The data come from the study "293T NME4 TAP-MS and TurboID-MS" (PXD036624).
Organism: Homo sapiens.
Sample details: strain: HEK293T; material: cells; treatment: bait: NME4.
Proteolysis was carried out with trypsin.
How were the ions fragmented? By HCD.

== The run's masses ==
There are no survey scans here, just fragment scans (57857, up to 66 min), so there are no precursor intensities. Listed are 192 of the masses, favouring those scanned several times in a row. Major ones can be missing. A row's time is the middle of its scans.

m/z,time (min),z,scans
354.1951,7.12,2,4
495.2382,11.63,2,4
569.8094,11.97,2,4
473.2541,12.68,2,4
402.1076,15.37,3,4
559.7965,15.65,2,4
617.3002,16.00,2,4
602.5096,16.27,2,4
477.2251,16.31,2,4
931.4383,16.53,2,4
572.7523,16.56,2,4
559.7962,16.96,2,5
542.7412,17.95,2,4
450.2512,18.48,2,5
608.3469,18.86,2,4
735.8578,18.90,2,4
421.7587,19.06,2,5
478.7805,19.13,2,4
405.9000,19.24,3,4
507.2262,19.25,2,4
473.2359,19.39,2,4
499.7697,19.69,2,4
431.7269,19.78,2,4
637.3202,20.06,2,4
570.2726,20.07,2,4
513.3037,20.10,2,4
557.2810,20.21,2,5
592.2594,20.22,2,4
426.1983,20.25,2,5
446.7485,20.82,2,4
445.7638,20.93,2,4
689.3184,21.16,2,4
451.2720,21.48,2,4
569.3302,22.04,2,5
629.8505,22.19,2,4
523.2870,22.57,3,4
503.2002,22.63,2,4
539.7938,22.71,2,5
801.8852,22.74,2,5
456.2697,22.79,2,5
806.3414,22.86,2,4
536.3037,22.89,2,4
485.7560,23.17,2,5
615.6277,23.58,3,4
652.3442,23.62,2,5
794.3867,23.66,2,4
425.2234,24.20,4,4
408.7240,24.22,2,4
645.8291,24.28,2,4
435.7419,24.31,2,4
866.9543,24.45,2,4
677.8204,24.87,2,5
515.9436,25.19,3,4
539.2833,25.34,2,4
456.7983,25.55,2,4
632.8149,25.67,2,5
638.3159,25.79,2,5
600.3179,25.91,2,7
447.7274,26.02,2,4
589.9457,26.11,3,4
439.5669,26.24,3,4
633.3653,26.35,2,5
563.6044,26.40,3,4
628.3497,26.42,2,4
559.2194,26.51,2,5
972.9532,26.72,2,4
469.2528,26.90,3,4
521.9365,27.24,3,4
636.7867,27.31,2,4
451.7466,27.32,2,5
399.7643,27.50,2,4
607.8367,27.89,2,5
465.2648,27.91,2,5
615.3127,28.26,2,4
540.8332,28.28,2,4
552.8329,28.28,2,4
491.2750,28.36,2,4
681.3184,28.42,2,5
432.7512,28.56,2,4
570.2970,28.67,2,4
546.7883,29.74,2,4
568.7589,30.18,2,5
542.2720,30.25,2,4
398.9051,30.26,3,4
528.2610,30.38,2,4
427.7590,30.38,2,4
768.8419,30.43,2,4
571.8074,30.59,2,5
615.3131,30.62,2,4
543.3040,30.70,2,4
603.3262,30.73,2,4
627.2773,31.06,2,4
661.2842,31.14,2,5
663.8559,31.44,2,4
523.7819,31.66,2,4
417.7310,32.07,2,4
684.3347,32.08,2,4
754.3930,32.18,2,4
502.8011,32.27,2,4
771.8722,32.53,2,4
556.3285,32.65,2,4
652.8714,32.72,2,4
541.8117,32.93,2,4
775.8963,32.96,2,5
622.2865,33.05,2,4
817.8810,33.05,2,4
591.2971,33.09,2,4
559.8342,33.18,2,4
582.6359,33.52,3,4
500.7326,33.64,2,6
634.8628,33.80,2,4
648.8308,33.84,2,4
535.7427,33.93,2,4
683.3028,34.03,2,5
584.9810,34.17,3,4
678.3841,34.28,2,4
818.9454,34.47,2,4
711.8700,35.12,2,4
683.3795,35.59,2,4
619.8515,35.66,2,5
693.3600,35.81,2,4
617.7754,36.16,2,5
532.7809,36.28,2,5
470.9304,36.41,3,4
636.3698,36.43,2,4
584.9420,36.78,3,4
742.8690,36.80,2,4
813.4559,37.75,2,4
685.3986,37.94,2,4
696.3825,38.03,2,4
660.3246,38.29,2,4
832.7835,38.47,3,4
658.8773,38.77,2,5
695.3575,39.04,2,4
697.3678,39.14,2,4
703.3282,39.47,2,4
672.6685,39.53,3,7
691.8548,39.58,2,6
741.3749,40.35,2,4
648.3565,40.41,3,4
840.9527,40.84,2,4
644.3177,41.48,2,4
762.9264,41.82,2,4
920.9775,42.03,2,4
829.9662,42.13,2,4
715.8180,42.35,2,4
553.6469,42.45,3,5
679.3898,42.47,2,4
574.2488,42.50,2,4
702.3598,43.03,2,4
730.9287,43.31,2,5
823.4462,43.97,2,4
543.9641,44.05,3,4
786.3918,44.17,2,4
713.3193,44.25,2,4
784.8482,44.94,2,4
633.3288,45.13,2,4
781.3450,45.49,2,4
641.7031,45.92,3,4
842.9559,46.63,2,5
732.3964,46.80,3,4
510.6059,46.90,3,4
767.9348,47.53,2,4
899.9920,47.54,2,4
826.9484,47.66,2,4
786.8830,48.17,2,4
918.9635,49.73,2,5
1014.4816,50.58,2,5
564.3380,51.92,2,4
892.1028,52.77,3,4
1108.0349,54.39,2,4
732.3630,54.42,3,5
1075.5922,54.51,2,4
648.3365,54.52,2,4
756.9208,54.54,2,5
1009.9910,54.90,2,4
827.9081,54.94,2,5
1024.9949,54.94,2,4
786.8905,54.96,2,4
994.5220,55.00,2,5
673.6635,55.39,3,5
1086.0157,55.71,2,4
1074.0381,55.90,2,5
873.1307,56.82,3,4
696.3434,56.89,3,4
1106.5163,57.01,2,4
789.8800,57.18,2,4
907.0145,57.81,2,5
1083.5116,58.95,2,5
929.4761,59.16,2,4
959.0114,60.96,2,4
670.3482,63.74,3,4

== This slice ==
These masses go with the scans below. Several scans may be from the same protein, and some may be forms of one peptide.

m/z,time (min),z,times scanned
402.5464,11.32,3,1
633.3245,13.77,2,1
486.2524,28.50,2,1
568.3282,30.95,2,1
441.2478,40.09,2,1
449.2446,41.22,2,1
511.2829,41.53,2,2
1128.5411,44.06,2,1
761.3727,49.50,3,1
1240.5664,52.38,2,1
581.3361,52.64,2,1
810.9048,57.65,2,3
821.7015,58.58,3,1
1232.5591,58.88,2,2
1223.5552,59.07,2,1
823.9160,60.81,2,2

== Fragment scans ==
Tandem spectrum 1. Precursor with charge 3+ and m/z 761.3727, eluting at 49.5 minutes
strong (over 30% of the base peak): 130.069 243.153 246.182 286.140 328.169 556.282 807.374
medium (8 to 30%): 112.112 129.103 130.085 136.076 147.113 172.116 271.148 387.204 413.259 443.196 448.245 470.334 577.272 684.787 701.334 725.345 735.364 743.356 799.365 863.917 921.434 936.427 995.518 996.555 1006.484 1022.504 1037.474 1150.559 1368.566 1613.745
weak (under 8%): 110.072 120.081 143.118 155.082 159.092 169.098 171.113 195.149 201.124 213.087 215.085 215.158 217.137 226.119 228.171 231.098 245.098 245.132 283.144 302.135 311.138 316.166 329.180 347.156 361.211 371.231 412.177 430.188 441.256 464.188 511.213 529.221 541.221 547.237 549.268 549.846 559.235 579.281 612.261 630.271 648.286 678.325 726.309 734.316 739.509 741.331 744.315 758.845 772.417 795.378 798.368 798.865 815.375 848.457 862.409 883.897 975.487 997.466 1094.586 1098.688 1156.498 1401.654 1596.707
Fragment annotation:
  147.113 y1 +K
  246.182 y2 +V
  361.211 y3 +D
  448.245 y4 +S
  579.281 y5 +M
  799.365 y7 +GY
  936.427 y8 +H
  1037.474 y9 +T
  1150.559 y10 +L
  1401.654 y13 +GGH
  701.334 y13 2+
  758.845 y14 2+ +D
  1613.745 y15 +P
  807.374 y15 2+
  863.917 y16 2+ +L
  921.434 y17 2+ +D
  1006.484 y19 2+ +GL
  271.148 b2 +(+26)-IM
  328.169 b3 +G
  441.256 b4 +L
  556.282 b5 +D
  129.103 y1-H2O
  130.085 y1-NH3
  228.171 y2-H2O
  1596.707 y15-NH3
  798.368 y15-H2O 2+
  798.865 y15-NH3 2+
  997.466 y19-H2O 2+
  112.112 a1
  243.153 a2
  413.259 a4
  143.118 internal GL-CO
  171.113 internal GL
  213.087 internal PD
  286.140 internal GLD
  302.135 internal SDV
  464.188 internal PDGGH
  577.272 internal PDGGHL
  110.072 imm H
  136.076 imm Y
Candidate sequences:
- (+26)-IMGLDLPDGGHLTHGYMSDVK (highly likely, 90%)
Protein: Serine hydroxymethyltransferase, mitochondrial (SHMT2, P34897)

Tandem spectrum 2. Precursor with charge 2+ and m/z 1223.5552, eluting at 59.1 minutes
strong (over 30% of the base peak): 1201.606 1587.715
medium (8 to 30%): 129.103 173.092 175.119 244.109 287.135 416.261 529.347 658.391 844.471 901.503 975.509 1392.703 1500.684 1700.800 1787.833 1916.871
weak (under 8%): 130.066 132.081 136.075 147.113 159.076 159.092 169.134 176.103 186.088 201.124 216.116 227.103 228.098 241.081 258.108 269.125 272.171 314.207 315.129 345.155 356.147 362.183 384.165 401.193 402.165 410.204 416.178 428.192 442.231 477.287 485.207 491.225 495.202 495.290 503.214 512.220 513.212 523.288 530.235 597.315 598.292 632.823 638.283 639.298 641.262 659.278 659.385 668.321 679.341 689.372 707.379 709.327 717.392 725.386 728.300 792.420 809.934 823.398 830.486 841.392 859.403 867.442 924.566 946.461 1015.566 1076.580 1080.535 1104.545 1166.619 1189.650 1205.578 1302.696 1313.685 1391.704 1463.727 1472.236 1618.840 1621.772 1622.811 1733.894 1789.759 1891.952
Fragment annotation:
  175.119 y1 +R
  416.261 y3 +LQ
  529.347 y4 +L
  658.391 y5 +E
  844.471 y6 +W
  975.509 y7 +M
  1104.545 y8 +E
  1201.606 y9 +P
  1500.684 y12 +DSD(-h2o)
  1587.715 y13 +S
  1700.800 y14 +L
  1787.833 y15 +S
  1916.871 y16 +E
  244.109 b2 +GW
  345.155 b3 +T
  530.235 b5 +GQ
  659.278 b6 +E
  859.403 b8 +SL
  384.165 b4-H2O
  513.212 b5-NH3
  641.262 b6-H2O
  728.300 b7-H2O
  841.392 b8-H2O
  216.116 a2
  159.076 internal TG
  186.088 internal GQ
  201.124 internal SL
  227.103 internal PE
  258.108 internal QE
  269.125 internal TGQ-H2O
  287.135 internal TGQ
  315.129 internal GQE
  402.165 internal GQES
  416.178 internal TGQE
  159.092 imm W
Candidate sequences:
- GWTGQESLSDSD(-h2o)PEMWELLQR (less likely, 35%)
- GWTGQESLSD(-h2o)SDPEMWELLQR (less likely, 35%)
- GWTGQESLSDS(-h2o)DPEMWELLQR (less likely, 15%)
Protein: Serine hydroxymethyltransferase, mitochondrial (SHMT2, P34897)

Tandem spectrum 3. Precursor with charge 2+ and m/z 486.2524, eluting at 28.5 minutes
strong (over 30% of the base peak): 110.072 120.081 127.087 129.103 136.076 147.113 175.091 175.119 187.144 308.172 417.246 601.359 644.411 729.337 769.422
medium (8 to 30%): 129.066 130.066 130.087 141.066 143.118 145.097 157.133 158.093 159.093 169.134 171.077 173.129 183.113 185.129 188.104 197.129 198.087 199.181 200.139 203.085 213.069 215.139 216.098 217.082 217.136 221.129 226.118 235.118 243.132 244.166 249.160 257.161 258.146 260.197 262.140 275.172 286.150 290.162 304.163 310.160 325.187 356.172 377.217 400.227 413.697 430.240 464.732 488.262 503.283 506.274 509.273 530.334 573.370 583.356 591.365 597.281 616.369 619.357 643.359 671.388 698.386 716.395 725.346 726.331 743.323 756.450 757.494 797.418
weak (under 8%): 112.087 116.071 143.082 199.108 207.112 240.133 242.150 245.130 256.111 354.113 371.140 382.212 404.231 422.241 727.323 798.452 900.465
Fragment annotation:
  175.119 y1 +R
  304.163 y2 +E
  417.246 y3 +L
  530.334 y4 +L
  698.386 y6 +D(-h2o)A
  769.422 y7 +A
  900.465 y8 +M
  203.085 b2 +AM
  371.140 b4 +AD(-h2o)
  158.093 y1-NH3
  286.150 y2-H2O
  400.227 y3-NH3
  583.356 y5-H2O
  256.111 b3-H2O
  175.091 a2
  112.087 imm R-NH3
Candidate sequences:
- AMAD(-h2o)ALLER (more likely than not, 80%)
- another sequence or form (less likely, 20%)
Protein: Serine hydroxymethyltransferase, mitochondrial (SHMT2, P34897), if the peptide is right

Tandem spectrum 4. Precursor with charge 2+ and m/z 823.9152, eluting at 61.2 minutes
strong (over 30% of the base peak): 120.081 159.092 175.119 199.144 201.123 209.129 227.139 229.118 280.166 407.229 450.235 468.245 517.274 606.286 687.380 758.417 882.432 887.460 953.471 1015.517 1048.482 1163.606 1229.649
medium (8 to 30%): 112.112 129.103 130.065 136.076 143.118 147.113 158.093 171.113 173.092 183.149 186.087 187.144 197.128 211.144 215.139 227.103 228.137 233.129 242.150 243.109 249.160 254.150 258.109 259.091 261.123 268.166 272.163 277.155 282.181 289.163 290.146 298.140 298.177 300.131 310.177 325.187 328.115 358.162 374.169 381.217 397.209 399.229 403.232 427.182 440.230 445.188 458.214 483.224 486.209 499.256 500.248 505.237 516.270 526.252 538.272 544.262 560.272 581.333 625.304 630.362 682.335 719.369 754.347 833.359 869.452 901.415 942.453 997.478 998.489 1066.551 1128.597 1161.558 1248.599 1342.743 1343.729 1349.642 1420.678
Fragment annotation:
  147.113 y1 +K
  310.177 y2 +Y
  407.229 y3 +P
  538.272 y4 +M
  625.304 y5 +S
  754.347 y6 +E
  901.415 y7 +F
  1048.482 y8 +F
  1161.558 y9 +I
  1248.599 y10 +S
  1349.642 y11 +T
  1420.678 y12 +A
  227.139 b2 +(+26)-IS
  298.177 b3 +A
  399.229 b4 +T
  129.103 y1-H2O
  209.129 b2-H2O
  280.166 b3-H2O
  381.217 b4-H2O
  468.245 b5-H2O
  581.333 b6-H2O
  112.112 a1
  199.144 a2
  120.081 imm F
  136.076 imm Y
Candidate sequences:
- (+26)-ISATSIFFESMPYK (highly likely, 85%)
- another sequence or form (less likely, 15%)
Protein: Serine hydroxymethyltransferase, mitochondrial (SHMT2, P34897) (or a close relative)

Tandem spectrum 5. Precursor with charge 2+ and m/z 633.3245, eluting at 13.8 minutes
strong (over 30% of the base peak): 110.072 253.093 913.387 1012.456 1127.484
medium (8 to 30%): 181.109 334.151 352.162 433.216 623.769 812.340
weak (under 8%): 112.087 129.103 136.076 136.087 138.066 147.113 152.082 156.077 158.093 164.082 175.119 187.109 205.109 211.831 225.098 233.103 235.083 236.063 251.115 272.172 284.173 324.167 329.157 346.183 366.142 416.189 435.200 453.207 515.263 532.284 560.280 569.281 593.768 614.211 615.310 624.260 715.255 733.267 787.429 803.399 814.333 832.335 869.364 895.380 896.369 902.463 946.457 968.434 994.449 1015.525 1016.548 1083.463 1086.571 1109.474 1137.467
Fragment annotation: -
Candidate sequences: not identified

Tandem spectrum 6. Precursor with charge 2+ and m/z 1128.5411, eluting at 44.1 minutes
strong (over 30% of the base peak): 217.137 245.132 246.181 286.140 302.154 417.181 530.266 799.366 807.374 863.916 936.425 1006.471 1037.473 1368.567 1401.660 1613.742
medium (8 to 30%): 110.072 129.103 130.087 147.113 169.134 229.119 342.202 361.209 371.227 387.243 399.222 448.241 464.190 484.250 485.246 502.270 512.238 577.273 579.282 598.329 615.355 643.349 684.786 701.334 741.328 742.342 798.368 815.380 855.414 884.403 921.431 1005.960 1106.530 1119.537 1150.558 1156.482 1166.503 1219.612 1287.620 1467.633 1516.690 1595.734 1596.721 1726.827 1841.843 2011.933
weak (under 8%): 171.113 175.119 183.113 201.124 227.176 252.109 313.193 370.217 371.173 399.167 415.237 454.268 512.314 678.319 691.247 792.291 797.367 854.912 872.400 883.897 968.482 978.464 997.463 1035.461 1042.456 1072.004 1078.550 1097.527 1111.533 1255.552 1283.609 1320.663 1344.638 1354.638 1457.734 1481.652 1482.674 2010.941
Compared with scan 1, this peptide measures about 26.03 Da lighter. Shared peaks include that scan's y9, y10, y13, y13 2+, y15, y15 2+, y16 2+ and y17 2+. Shifted by that mass: that scan's b4 to 415.237, b5 to 530.266.
Fragment annotation:
  147.113 y1 +K
  246.181 y2 +V
  361.209 y3 +D
  448.241 y4 +S
  579.282 y5 +M
  742.342 y6 +Y
  799.366 y7 +G
  936.425 y8 +H
  1037.473 y9 +T
  1150.558 y10 +L
  1287.620 y11 +H
  1344.638 y12 +G
  1401.660 y13 +G
  701.334 y13 2+
  1516.690 y14 +D
  1613.742 y15 +P
  807.374 y15 2+
  1726.827 y16 +L
  863.916 y16 2+
  1841.843 y17 +D
  921.431 y17 2+
  1072.004 y20 2+ +MGL
  245.132 b2 +IM
  302.154 b3 +G
  415.237 b4 +L
  530.266 b5 +D
  643.349 b6 +L
  1106.530 b11
  1219.612 b12 +L
  1320.663 b13 +T
  1457.734 b14 +H
  1005.960 b19 2+
  129.103 y1-H2O
  130.087 y1-NH3
  1595.734 y15-H2O
  1596.721 y15-NH3
  798.368 y15-H2O 2+
  854.912 y16-H2O 2+
  217.137 a2
  387.243 a4
  502.270 a5
  615.355 a6
  1119.537 precursor-H2O 2+
  171.113 internal GL
  201.124 internal LD-CO
  229.119 internal LD
  252.109 internal GGH
  286.140 internal GLD
  342.202 internal LDL
  399.222 internal GLDL
  417.181 internal MGLD
  464.190 internal PDGGH
  577.273 internal PDGGHL
  110.072 imm H
Candidate sequences:
- IMGLDLPDGGHLTHGYMSDVK (almost certain, 99%)
Protein: Serine hydroxymethyltransferase, mitochondrial (SHMT2, P34897)

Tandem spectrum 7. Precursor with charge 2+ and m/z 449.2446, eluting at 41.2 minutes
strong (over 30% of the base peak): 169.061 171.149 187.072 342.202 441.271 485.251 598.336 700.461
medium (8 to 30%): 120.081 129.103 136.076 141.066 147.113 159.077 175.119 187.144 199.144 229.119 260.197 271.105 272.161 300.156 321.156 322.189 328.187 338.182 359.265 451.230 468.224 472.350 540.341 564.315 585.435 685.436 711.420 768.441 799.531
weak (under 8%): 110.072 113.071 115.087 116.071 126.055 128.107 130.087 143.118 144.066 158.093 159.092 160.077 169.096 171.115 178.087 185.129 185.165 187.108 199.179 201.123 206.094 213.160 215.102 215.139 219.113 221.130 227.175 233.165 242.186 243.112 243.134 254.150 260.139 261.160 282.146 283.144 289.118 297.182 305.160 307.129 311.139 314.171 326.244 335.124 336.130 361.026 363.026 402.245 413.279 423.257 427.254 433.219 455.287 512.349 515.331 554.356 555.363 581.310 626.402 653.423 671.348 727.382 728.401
Fragment annotation:
  175.119 y1 +R
  338.182 y2 +Y
  485.251 y3 +F
  598.336 y4 +I
  711.420 y5 +L
  768.441 y6 +G
  187.072 b2 +(ac)-SG
  300.156 b3 +L
  158.093 y1-NH3
  321.156 y2-NH3
  468.224 y3-NH3
  581.310 y4-NH3
  169.061 b2-H2O
  282.146 b3-H2O
  159.077 a2
  272.161 a3
  120.081 imm F
  136.076 imm Y
Candidate sequences:
- (ac)-SGLIFYR (highly likely, 85%)
- another sequence or form (less likely, 15%)
Protein: Serine hydroxymethyltransferase, mitochondrial (SHMT2, P34897)

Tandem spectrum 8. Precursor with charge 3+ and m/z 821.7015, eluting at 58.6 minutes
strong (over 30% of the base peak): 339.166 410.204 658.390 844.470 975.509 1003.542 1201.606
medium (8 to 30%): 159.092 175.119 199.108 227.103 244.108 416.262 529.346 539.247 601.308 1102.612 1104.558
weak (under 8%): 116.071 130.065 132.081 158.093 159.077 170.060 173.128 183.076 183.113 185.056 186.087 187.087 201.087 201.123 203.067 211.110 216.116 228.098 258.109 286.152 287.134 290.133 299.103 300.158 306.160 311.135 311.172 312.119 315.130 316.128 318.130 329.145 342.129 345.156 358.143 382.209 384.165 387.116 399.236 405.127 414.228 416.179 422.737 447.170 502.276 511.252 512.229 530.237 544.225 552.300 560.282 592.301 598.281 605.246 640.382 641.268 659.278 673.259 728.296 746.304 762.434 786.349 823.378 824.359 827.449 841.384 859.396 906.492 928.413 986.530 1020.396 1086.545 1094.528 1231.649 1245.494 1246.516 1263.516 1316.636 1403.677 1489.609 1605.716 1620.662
Fragment annotation: -
Candidate sequences: none found

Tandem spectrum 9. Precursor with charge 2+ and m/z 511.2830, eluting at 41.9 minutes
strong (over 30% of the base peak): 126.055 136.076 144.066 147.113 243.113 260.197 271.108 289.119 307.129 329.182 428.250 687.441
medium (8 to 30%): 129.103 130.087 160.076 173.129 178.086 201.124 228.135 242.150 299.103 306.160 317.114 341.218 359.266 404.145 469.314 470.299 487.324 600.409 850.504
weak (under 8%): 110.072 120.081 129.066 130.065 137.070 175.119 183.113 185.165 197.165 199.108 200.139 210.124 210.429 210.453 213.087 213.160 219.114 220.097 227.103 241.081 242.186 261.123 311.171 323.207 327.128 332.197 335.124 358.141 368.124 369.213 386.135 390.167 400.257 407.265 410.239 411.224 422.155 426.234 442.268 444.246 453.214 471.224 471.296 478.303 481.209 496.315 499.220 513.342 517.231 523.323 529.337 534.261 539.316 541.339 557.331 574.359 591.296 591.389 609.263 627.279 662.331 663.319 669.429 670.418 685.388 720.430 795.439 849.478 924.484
Fragment annotation:
  147.113 y1 +K
  260.197 y2 +L
  359.266 y3 +V
  487.324 y4 +Q
  600.409 y5 +L
  687.441 y6 +S
  850.504 y7 +Y
  335.124 b2 +(ac)-EY
  422.155 b3 +S
  129.103 y1-H2O
  130.087 y1-NH3
  242.186 y2-H2O
  469.314 y4-H2O
  470.299 y4-NH3
  669.429 y6-H2O
  670.418 y6-NH3
  317.114 b2-H2O
  404.145 b3-H2O
  517.231 b4-H2O
  144.066 a1
  307.129 a2
  173.129 internal SL-CO
  183.113 internal SL-H2O
  185.165 internal VL-CO
  200.139 internal QV-CO
  201.124 internal SL
  213.160 internal VL
  228.135 internal QV
  242.150 internal LQ
  311.171 internal SLQ-H2O
  329.182 internal SLQ
  341.218 internal LQV
  428.250 internal SLQV
  136.076 imm Y
Candidate sequences:
- (ac)-EYSLQVLK (highly likely, 85%)
- another sequence or form (less likely, 15%)
Protein: Serine hydroxymethyltransferase, mitochondrial (SHMT2, P34897)

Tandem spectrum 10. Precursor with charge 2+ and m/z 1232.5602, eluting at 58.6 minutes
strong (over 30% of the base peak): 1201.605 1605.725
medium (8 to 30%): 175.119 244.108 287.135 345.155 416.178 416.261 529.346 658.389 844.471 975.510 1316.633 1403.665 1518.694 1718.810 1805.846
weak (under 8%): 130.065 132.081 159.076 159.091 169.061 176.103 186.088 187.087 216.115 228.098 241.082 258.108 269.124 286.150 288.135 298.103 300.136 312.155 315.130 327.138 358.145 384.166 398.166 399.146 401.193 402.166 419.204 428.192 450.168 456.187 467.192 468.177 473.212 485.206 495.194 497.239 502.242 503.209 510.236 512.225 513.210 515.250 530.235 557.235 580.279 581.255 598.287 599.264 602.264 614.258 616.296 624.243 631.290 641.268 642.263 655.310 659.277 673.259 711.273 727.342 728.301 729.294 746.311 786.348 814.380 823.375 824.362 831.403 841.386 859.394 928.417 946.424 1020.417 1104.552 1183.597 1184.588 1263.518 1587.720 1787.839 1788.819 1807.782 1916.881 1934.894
Fragment annotation:
  175.119 y1 +R
  416.261 y3 +LQ
  529.346 y4 +L
  658.389 y5 +E
  844.471 y6 +W
  975.510 y7 +M
  1104.552 y8 +E
  1201.605 y9 +P
  1316.633 y10 +D
  1403.665 y11 +S
  1518.694 y12 +D
  1605.725 y13 +S
  1718.810 y14 +L
  1805.846 y15 +S
  1934.894 y16 +E
  244.108 b2 +GW
  345.155 b3 +T
  530.235 b5 +GQ
  659.277 b6 +E
  746.311 b7 +S
  859.394 b8 +L
  946.424 b9 +S
  1263.518 b12 +DSD
  286.150 y2-NH3
  1183.597 y9-H2O
  1184.588 y9-NH3
  1587.720 y13-H2O
  1787.839 y15-H2O
  1788.819 y15-NH3
  1916.881 y16-H2O
  384.166 b4-H2O
  512.225 b5-H2O
  513.210 b5-NH3
  641.268 b6-H2O
  728.301 b7-H2O
  841.386 b8-H2O
  928.417 b9-H2O
  216.115 a2
  502.242 a5
  831.403 a8
  159.076 internal TG
  186.088 internal GQ
  258.108 internal QE
  269.124 internal TGQ-H2O
  287.135 internal TGQ
  288.135 internal WT
  315.130 internal GQE
  358.145 internal PEM
  416.178 internal TGQE
  473.212 internal WTGQ
  786.348 internal PEMWEL
  159.091 imm W
Candidate sequences:
- GWTGQESLSDSDPEMWELLQR (almost certain, 99%)
Protein: Serine hydroxymethyltransferase, mitochondrial (SHMT2, P34897)

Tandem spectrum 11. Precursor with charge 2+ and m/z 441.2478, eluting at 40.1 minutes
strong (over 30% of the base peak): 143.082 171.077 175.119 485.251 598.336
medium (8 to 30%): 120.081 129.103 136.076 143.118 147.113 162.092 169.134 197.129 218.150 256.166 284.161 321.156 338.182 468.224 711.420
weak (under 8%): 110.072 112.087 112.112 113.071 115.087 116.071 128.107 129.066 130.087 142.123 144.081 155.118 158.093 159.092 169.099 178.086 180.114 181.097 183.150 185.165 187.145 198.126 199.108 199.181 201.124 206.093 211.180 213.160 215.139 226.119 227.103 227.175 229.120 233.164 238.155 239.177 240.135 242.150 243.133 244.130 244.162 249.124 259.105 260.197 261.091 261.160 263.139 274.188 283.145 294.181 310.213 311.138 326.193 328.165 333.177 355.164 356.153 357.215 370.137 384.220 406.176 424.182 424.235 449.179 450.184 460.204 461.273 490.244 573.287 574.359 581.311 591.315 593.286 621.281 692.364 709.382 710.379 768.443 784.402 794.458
Compared with scan 7, the neutral mass is about 15.99 Da lighter. Shared peaks include scan 7's y1, y2, y3, y4, y5 and y6. Shifted by that mass: that scan's b2 to 171.077, b3 to 284.161.
Fragment annotation:
  175.119 y1 +R
  338.182 y2 +Y
  485.251 y3 +F
  598.336 y4 +I
  711.420 y5 +L
  768.443 y6 +G
  171.077 b2 +(+26)-SG
  284.161 b3 +L
  158.093 y1-NH3
  321.156 y2-NH3
  468.224 y3-NH3
  581.311 y4-NH3
  143.082 a2
  256.166 a3
  199.181 internal LI-CO
  227.175 internal LI
  233.164 internal IF-CO
  261.160 internal IF
  283.145 internal FY-CO
  311.138 internal FY
  112.087 imm R-NH3
  120.081 imm F
  136.076 imm Y
Candidate sequences:
- (+26)-SGLIFYR (highly likely, 85%)
- another sequence or form (less likely, 15%)
Protein: Serine hydroxymethyltransferase, mitochondrial (SHMT2, P34897)

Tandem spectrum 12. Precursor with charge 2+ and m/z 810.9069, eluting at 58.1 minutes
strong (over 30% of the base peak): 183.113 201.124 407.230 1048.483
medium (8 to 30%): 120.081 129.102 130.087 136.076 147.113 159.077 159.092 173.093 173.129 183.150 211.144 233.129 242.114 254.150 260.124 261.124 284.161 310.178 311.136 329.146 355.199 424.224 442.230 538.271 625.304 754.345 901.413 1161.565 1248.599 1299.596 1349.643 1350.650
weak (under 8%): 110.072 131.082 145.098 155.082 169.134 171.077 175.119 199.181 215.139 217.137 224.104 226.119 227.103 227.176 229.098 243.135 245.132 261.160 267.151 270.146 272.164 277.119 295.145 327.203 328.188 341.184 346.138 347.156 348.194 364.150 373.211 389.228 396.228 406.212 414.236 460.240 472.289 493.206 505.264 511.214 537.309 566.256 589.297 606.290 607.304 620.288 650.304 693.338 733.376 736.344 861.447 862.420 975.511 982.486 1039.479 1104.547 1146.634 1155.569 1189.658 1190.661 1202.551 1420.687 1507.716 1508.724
Against scan 4, this peptide measures about 26.02 Da lighter. Recurring here: that scan's y5, y6, y7, y8, y9, y10, y11 and y12. Moved by the same mass: that scan's b2 to 201.124, b3 to 272.164, b4 to 373.211.
Fragment annotation:
  147.113 y1 +K
  310.178 y2 +Y
  407.230 y3 +P
  538.271 y4 +M
  625.304 y5 +S
  754.345 y6 +E
  901.413 y7 +F
  1048.483 y8 +F
  1161.565 y9 +I
  1248.599 y10 +S
  1349.643 y11 +T
  1420.687 y12 +A
  1507.716 y13 +S
  201.124 b2 +IS
  272.164 b3 +A
  373.211 b4 +T
  460.240 b5 +S
  129.102 y1-H2O
  130.087 y1-NH3
  183.113 b2-H2O
  254.150 b3-H2O
  355.199 b4-H2O
  442.230 b5-H2O
  173.129 a2
  131.082 internal SA-CO
  145.098 internal AT-CO
  155.082 internal AT-H2O
  159.077 internal SA
  173.093 internal AT
  233.129 internal PY-CO
  242.114 internal SAT-H2O
  260.124 internal SAT
  261.124 internal PY
  261.160 internal IF
  267.151 internal FF-CO
  277.119 internal FE
  295.145 internal FF
  346.138 internal FES-H2O
  347.156 internal SATS
  348.194 internal SIF
  364.150 internal FES
  120.081 imm F
  136.076 imm Y
  1350.650 y11 isotope
  1508.724 y13 isotope
Candidate sequences:
- ISATSIFFESMPYK (almost certain, 99%)
Protein: Serine hydroxymethyltransferase, mitochondrial (SHMT2, P34897) (or a close relative)

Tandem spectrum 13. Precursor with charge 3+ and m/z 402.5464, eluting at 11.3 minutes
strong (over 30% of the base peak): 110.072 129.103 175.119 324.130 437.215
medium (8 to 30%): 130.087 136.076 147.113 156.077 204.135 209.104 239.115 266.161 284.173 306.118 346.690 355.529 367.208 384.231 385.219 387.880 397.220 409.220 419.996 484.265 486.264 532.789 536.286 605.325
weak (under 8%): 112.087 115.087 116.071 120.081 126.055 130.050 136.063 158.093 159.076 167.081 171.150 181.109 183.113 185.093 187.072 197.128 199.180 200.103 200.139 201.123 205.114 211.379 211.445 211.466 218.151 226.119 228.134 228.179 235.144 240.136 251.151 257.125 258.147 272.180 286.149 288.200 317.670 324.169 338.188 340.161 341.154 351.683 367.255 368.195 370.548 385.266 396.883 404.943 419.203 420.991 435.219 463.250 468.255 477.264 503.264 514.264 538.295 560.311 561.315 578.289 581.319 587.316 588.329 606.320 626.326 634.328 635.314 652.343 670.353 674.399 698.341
Fragment annotation:
  147.113 y1 +K
  284.173 y2 +H
  385.219 y3 +T
  486.264 y4 +T
  587.316 y5 +T
  670.353 y6 +T(-h2o)
  209.104 b2 +HA
  324.130 b3 +D
  437.215 b4 +I
  536.286 b5 +V
  129.103 y1-H2O
  130.087 y1-NH3
  266.161 y2-H2O
  367.208 y3-H2O
  368.195 y3-NH3
  468.255 y4-H2O
  652.343 y6-H2O
  306.118 b3-H2O
  419.203 b4-H2O
  351.683 b7-H2O 2+
  181.109 a2
  409.220 a4
  340.161 internal TTH
  110.072 imm H
Candidate sequences:
- HADIVT(-h2o)TTTHK (highly likely, 85%)
- another sequence or form (less likely, 15%)
Protein: Serine hydroxymethyltransferase, mitochondrial (SHMT2, P34897)

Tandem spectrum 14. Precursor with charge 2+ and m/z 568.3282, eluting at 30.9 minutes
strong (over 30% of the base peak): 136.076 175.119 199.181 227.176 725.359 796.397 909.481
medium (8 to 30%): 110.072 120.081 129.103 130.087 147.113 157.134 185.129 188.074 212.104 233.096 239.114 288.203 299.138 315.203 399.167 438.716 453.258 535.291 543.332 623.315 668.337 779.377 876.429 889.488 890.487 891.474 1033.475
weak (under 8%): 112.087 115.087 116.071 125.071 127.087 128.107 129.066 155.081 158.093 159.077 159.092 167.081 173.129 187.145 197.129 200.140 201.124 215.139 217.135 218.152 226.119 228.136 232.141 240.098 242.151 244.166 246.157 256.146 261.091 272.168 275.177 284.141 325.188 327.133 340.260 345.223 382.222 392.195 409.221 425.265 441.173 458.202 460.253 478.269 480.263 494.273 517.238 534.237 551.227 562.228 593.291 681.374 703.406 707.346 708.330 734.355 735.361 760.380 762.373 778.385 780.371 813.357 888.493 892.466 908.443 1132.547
Fragment annotation:
  175.119 y1 +R
  246.157 y2 +A
  409.221 y3 +Y
  668.337 y6 +TSA
  725.359 y7 +G
  796.397 y8 +A
  909.481 y9 +I
  227.176 b2 +LI
  340.260 b3 +I
  158.093 y1-NH3
  392.195 y3-NH3
  707.346 y7-H2O
  708.330 y7-NH3
  778.385 y8-H2O
  779.377 y8-NH3
  891.474 y9-H2O
  199.181 a2
  129.066 internal AG
  157.134 internal IA-CO
  159.077 internal GT
  185.129 internal IA
  242.151 internal IAG
  112.087 imm R-NH3
  136.076 imm Y
Candidate sequences:
- LIIAGTSAYAR (almost certain, 99%)
Protein: Serine hydroxymethyltransferase, mitochondrial (SHMT2, P34897)

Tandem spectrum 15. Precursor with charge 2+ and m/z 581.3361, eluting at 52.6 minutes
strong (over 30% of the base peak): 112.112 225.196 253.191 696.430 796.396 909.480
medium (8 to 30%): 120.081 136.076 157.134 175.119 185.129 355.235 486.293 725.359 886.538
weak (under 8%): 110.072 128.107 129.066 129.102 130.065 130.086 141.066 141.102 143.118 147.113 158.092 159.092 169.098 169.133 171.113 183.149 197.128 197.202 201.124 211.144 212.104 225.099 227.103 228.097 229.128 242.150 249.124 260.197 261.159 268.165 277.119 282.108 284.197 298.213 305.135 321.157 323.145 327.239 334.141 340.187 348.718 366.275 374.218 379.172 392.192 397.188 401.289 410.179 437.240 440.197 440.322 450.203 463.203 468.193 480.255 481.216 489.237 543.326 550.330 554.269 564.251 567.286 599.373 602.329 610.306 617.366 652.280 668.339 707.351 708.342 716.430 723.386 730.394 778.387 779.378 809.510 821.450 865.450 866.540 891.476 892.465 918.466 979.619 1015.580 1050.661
Relative to scan 14, the neutral mass is about 26.02 Da heavier. Recurring here: that scan's y1, y6, y7, y8 and y9. Moved by the same mass: scan 14's b2 to 253.191, b3 to 366.275.
Fragment annotation:
  175.119 y1 +R
  480.255 y4 +AYA
  567.286 y5 +S
  668.339 y6 +T
  725.359 y7 +G
  796.396 y8 +A
  909.480 y9 +I
  253.191 b2 +(+26)-LI
  366.275 b3 +I
  158.092 y1-NH3
  229.128 y2-NH3
  392.192 y3-NH3
  707.351 y7-H2O
  778.387 y8-H2O
  891.476 y9-H2O
  112.112 a1
  225.196 a2
  129.066 internal AG
  157.134 internal IA-CO
  185.129 internal IA
  242.150 internal IAG
  298.213 internal IIA
  355.235 internal IIAG
  136.076 imm Y
Candidate sequences:
- (+26)-LIIAGTSAYAR (more likely than not, 80%)
- another sequence or form (less likely, 20%)
Protein: Serine hydroxymethyltransferase, mitochondrial (SHMT2, P34897), if the peptide is right

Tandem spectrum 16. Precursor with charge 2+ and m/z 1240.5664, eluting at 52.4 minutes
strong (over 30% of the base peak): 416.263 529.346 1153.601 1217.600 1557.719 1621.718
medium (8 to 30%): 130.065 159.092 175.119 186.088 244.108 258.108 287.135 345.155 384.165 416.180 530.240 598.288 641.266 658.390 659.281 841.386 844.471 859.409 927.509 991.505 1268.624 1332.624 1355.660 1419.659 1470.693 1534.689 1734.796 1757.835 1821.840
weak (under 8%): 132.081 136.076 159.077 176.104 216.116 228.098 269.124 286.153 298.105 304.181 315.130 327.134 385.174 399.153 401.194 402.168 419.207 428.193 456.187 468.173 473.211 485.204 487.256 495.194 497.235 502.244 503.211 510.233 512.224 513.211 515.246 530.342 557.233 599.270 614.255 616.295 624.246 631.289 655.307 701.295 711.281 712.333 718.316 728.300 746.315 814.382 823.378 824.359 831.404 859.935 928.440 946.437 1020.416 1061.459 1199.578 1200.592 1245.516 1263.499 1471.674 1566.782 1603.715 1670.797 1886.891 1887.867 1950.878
Against scan 10, the neutral mass is about 16.01 Da heavier. Shared peaks include scan 10's b6, b7, b9, y1, y3, y4, y5 and y6. Shifted by that mass: that scan's y7 to 991.505, y9 to 1217.600, y10 to 1332.624, y11 to 1419.659, y12 to 1534.689.
Fragment annotation:
  175.119 y1 +R
  416.263 y3 +LQ
  529.346 y4 +L
  658.390 y5 +E
  844.471 y6 +W
  991.505 y7 +M(ox)
  1217.600 y9 +PE
  1332.624 y10 +D
  1419.659 y11 +S
  1534.689 y12 +D
  1621.718 y13 +S
  1734.796 y14 +L
  1821.840 y15 +S
  1950.878 y16 +E
  244.108 b2 +GW
  345.155 b3 +T
  530.240 b5 +GQ
  659.281 b6 +E
  746.315 b7 +S
  946.437 b9 +LS
  1061.459 b10 +D
  286.153 y2-NH3
  927.509 y7-CH4SO
  1153.601 y9-CH4SO
  1199.578 y9-H2O
  1268.624 y10-CH4SO
  1355.660 y11-CH4SO
  1470.693 y12-CH4SO
  1557.719 y13-CH4SO
  1603.715 y13-H2O
  1670.797 y14-CH4SO
  1757.835 y15-CH4SO
  1886.891 y16-CH4SO
  384.165 b4-H2O
  512.224 b5-H2O
  513.211 b5-NH3
  641.266 b6-H2O
  728.300 b7-H2O
  841.386 b8-H2O
  1245.516 b12-H2O
  216.116 a2
  502.244 a5
  631.289 a6
  718.316 a7
  159.077 internal TG
  186.088 internal GQ
  258.108 internal QE
  269.124 internal TGQ-H2O
  287.135 internal TGQ
  315.130 internal GQE
  416.180 internal TGQE
  159.092 imm W
  1200.592 y9-H2O isotope
Candidate sequences:
- GWTGQESLSDSDPEM(ox)WELLQR (highly likely, 90%)
Protein: Serine hydroxymethyltransferase, mitochondrial (SHMT2, P34897)

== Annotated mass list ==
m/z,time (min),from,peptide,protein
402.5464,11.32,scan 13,HADIVT(-h2o)TTTHK,SHMT2
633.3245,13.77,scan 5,not assigned,-
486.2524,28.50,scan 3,AMAD(-h2o)ALLER (uncertain),"SHMT2, if the peptide is right"
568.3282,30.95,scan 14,LIIAGTSAYAR,SHMT2
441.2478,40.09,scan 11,(+26)-SGLIFYR,SHMT2
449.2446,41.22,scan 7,(ac)-SGLIFYR,SHMT2
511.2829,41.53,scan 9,(ac)-EYSLQVLK,SHMT2
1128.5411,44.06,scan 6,IMGLDLPDGGHLTHGYMSDVK,SHMT2
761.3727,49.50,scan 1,(+26)-IMGLDLPDGGHLTHGYMSDVK,SHMT2
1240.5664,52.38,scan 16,GWTGQESLSDSDPEM(ox)WELLQR,SHMT2
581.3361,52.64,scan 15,(+26)-LIIAGTSAYAR (uncertain),"SHMT2, if the peptide is right"
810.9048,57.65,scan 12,ISATSIFFESMPYK,SHMT2 (or a close relative)
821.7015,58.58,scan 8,not assigned,-
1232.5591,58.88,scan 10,GWTGQESLSDSDPEMWELLQR,SHMT2
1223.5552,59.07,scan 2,GWTGQESLSDSD(-h2o)PEMWELLQR (site uncertain),SHMT2
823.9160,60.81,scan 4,(+26)-ISATSIFFESMPYK,SHMT2 (or a close relative)

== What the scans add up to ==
- Scans 1, 2, 4, 6, 7, 9, 10, 11, 12, 13, 14 and 16: 7 peptides of Serine hydroxymethyltransferase, mitochondrial (SHMT2, P34897). These scans cover residues 42-62, 161-181, 183-196, 220-230, 270-280, 287-293 and 349-356 of its 504 residues. 1 of the peptides could also come from a close relative. Scans 3 and 15 may belong here too.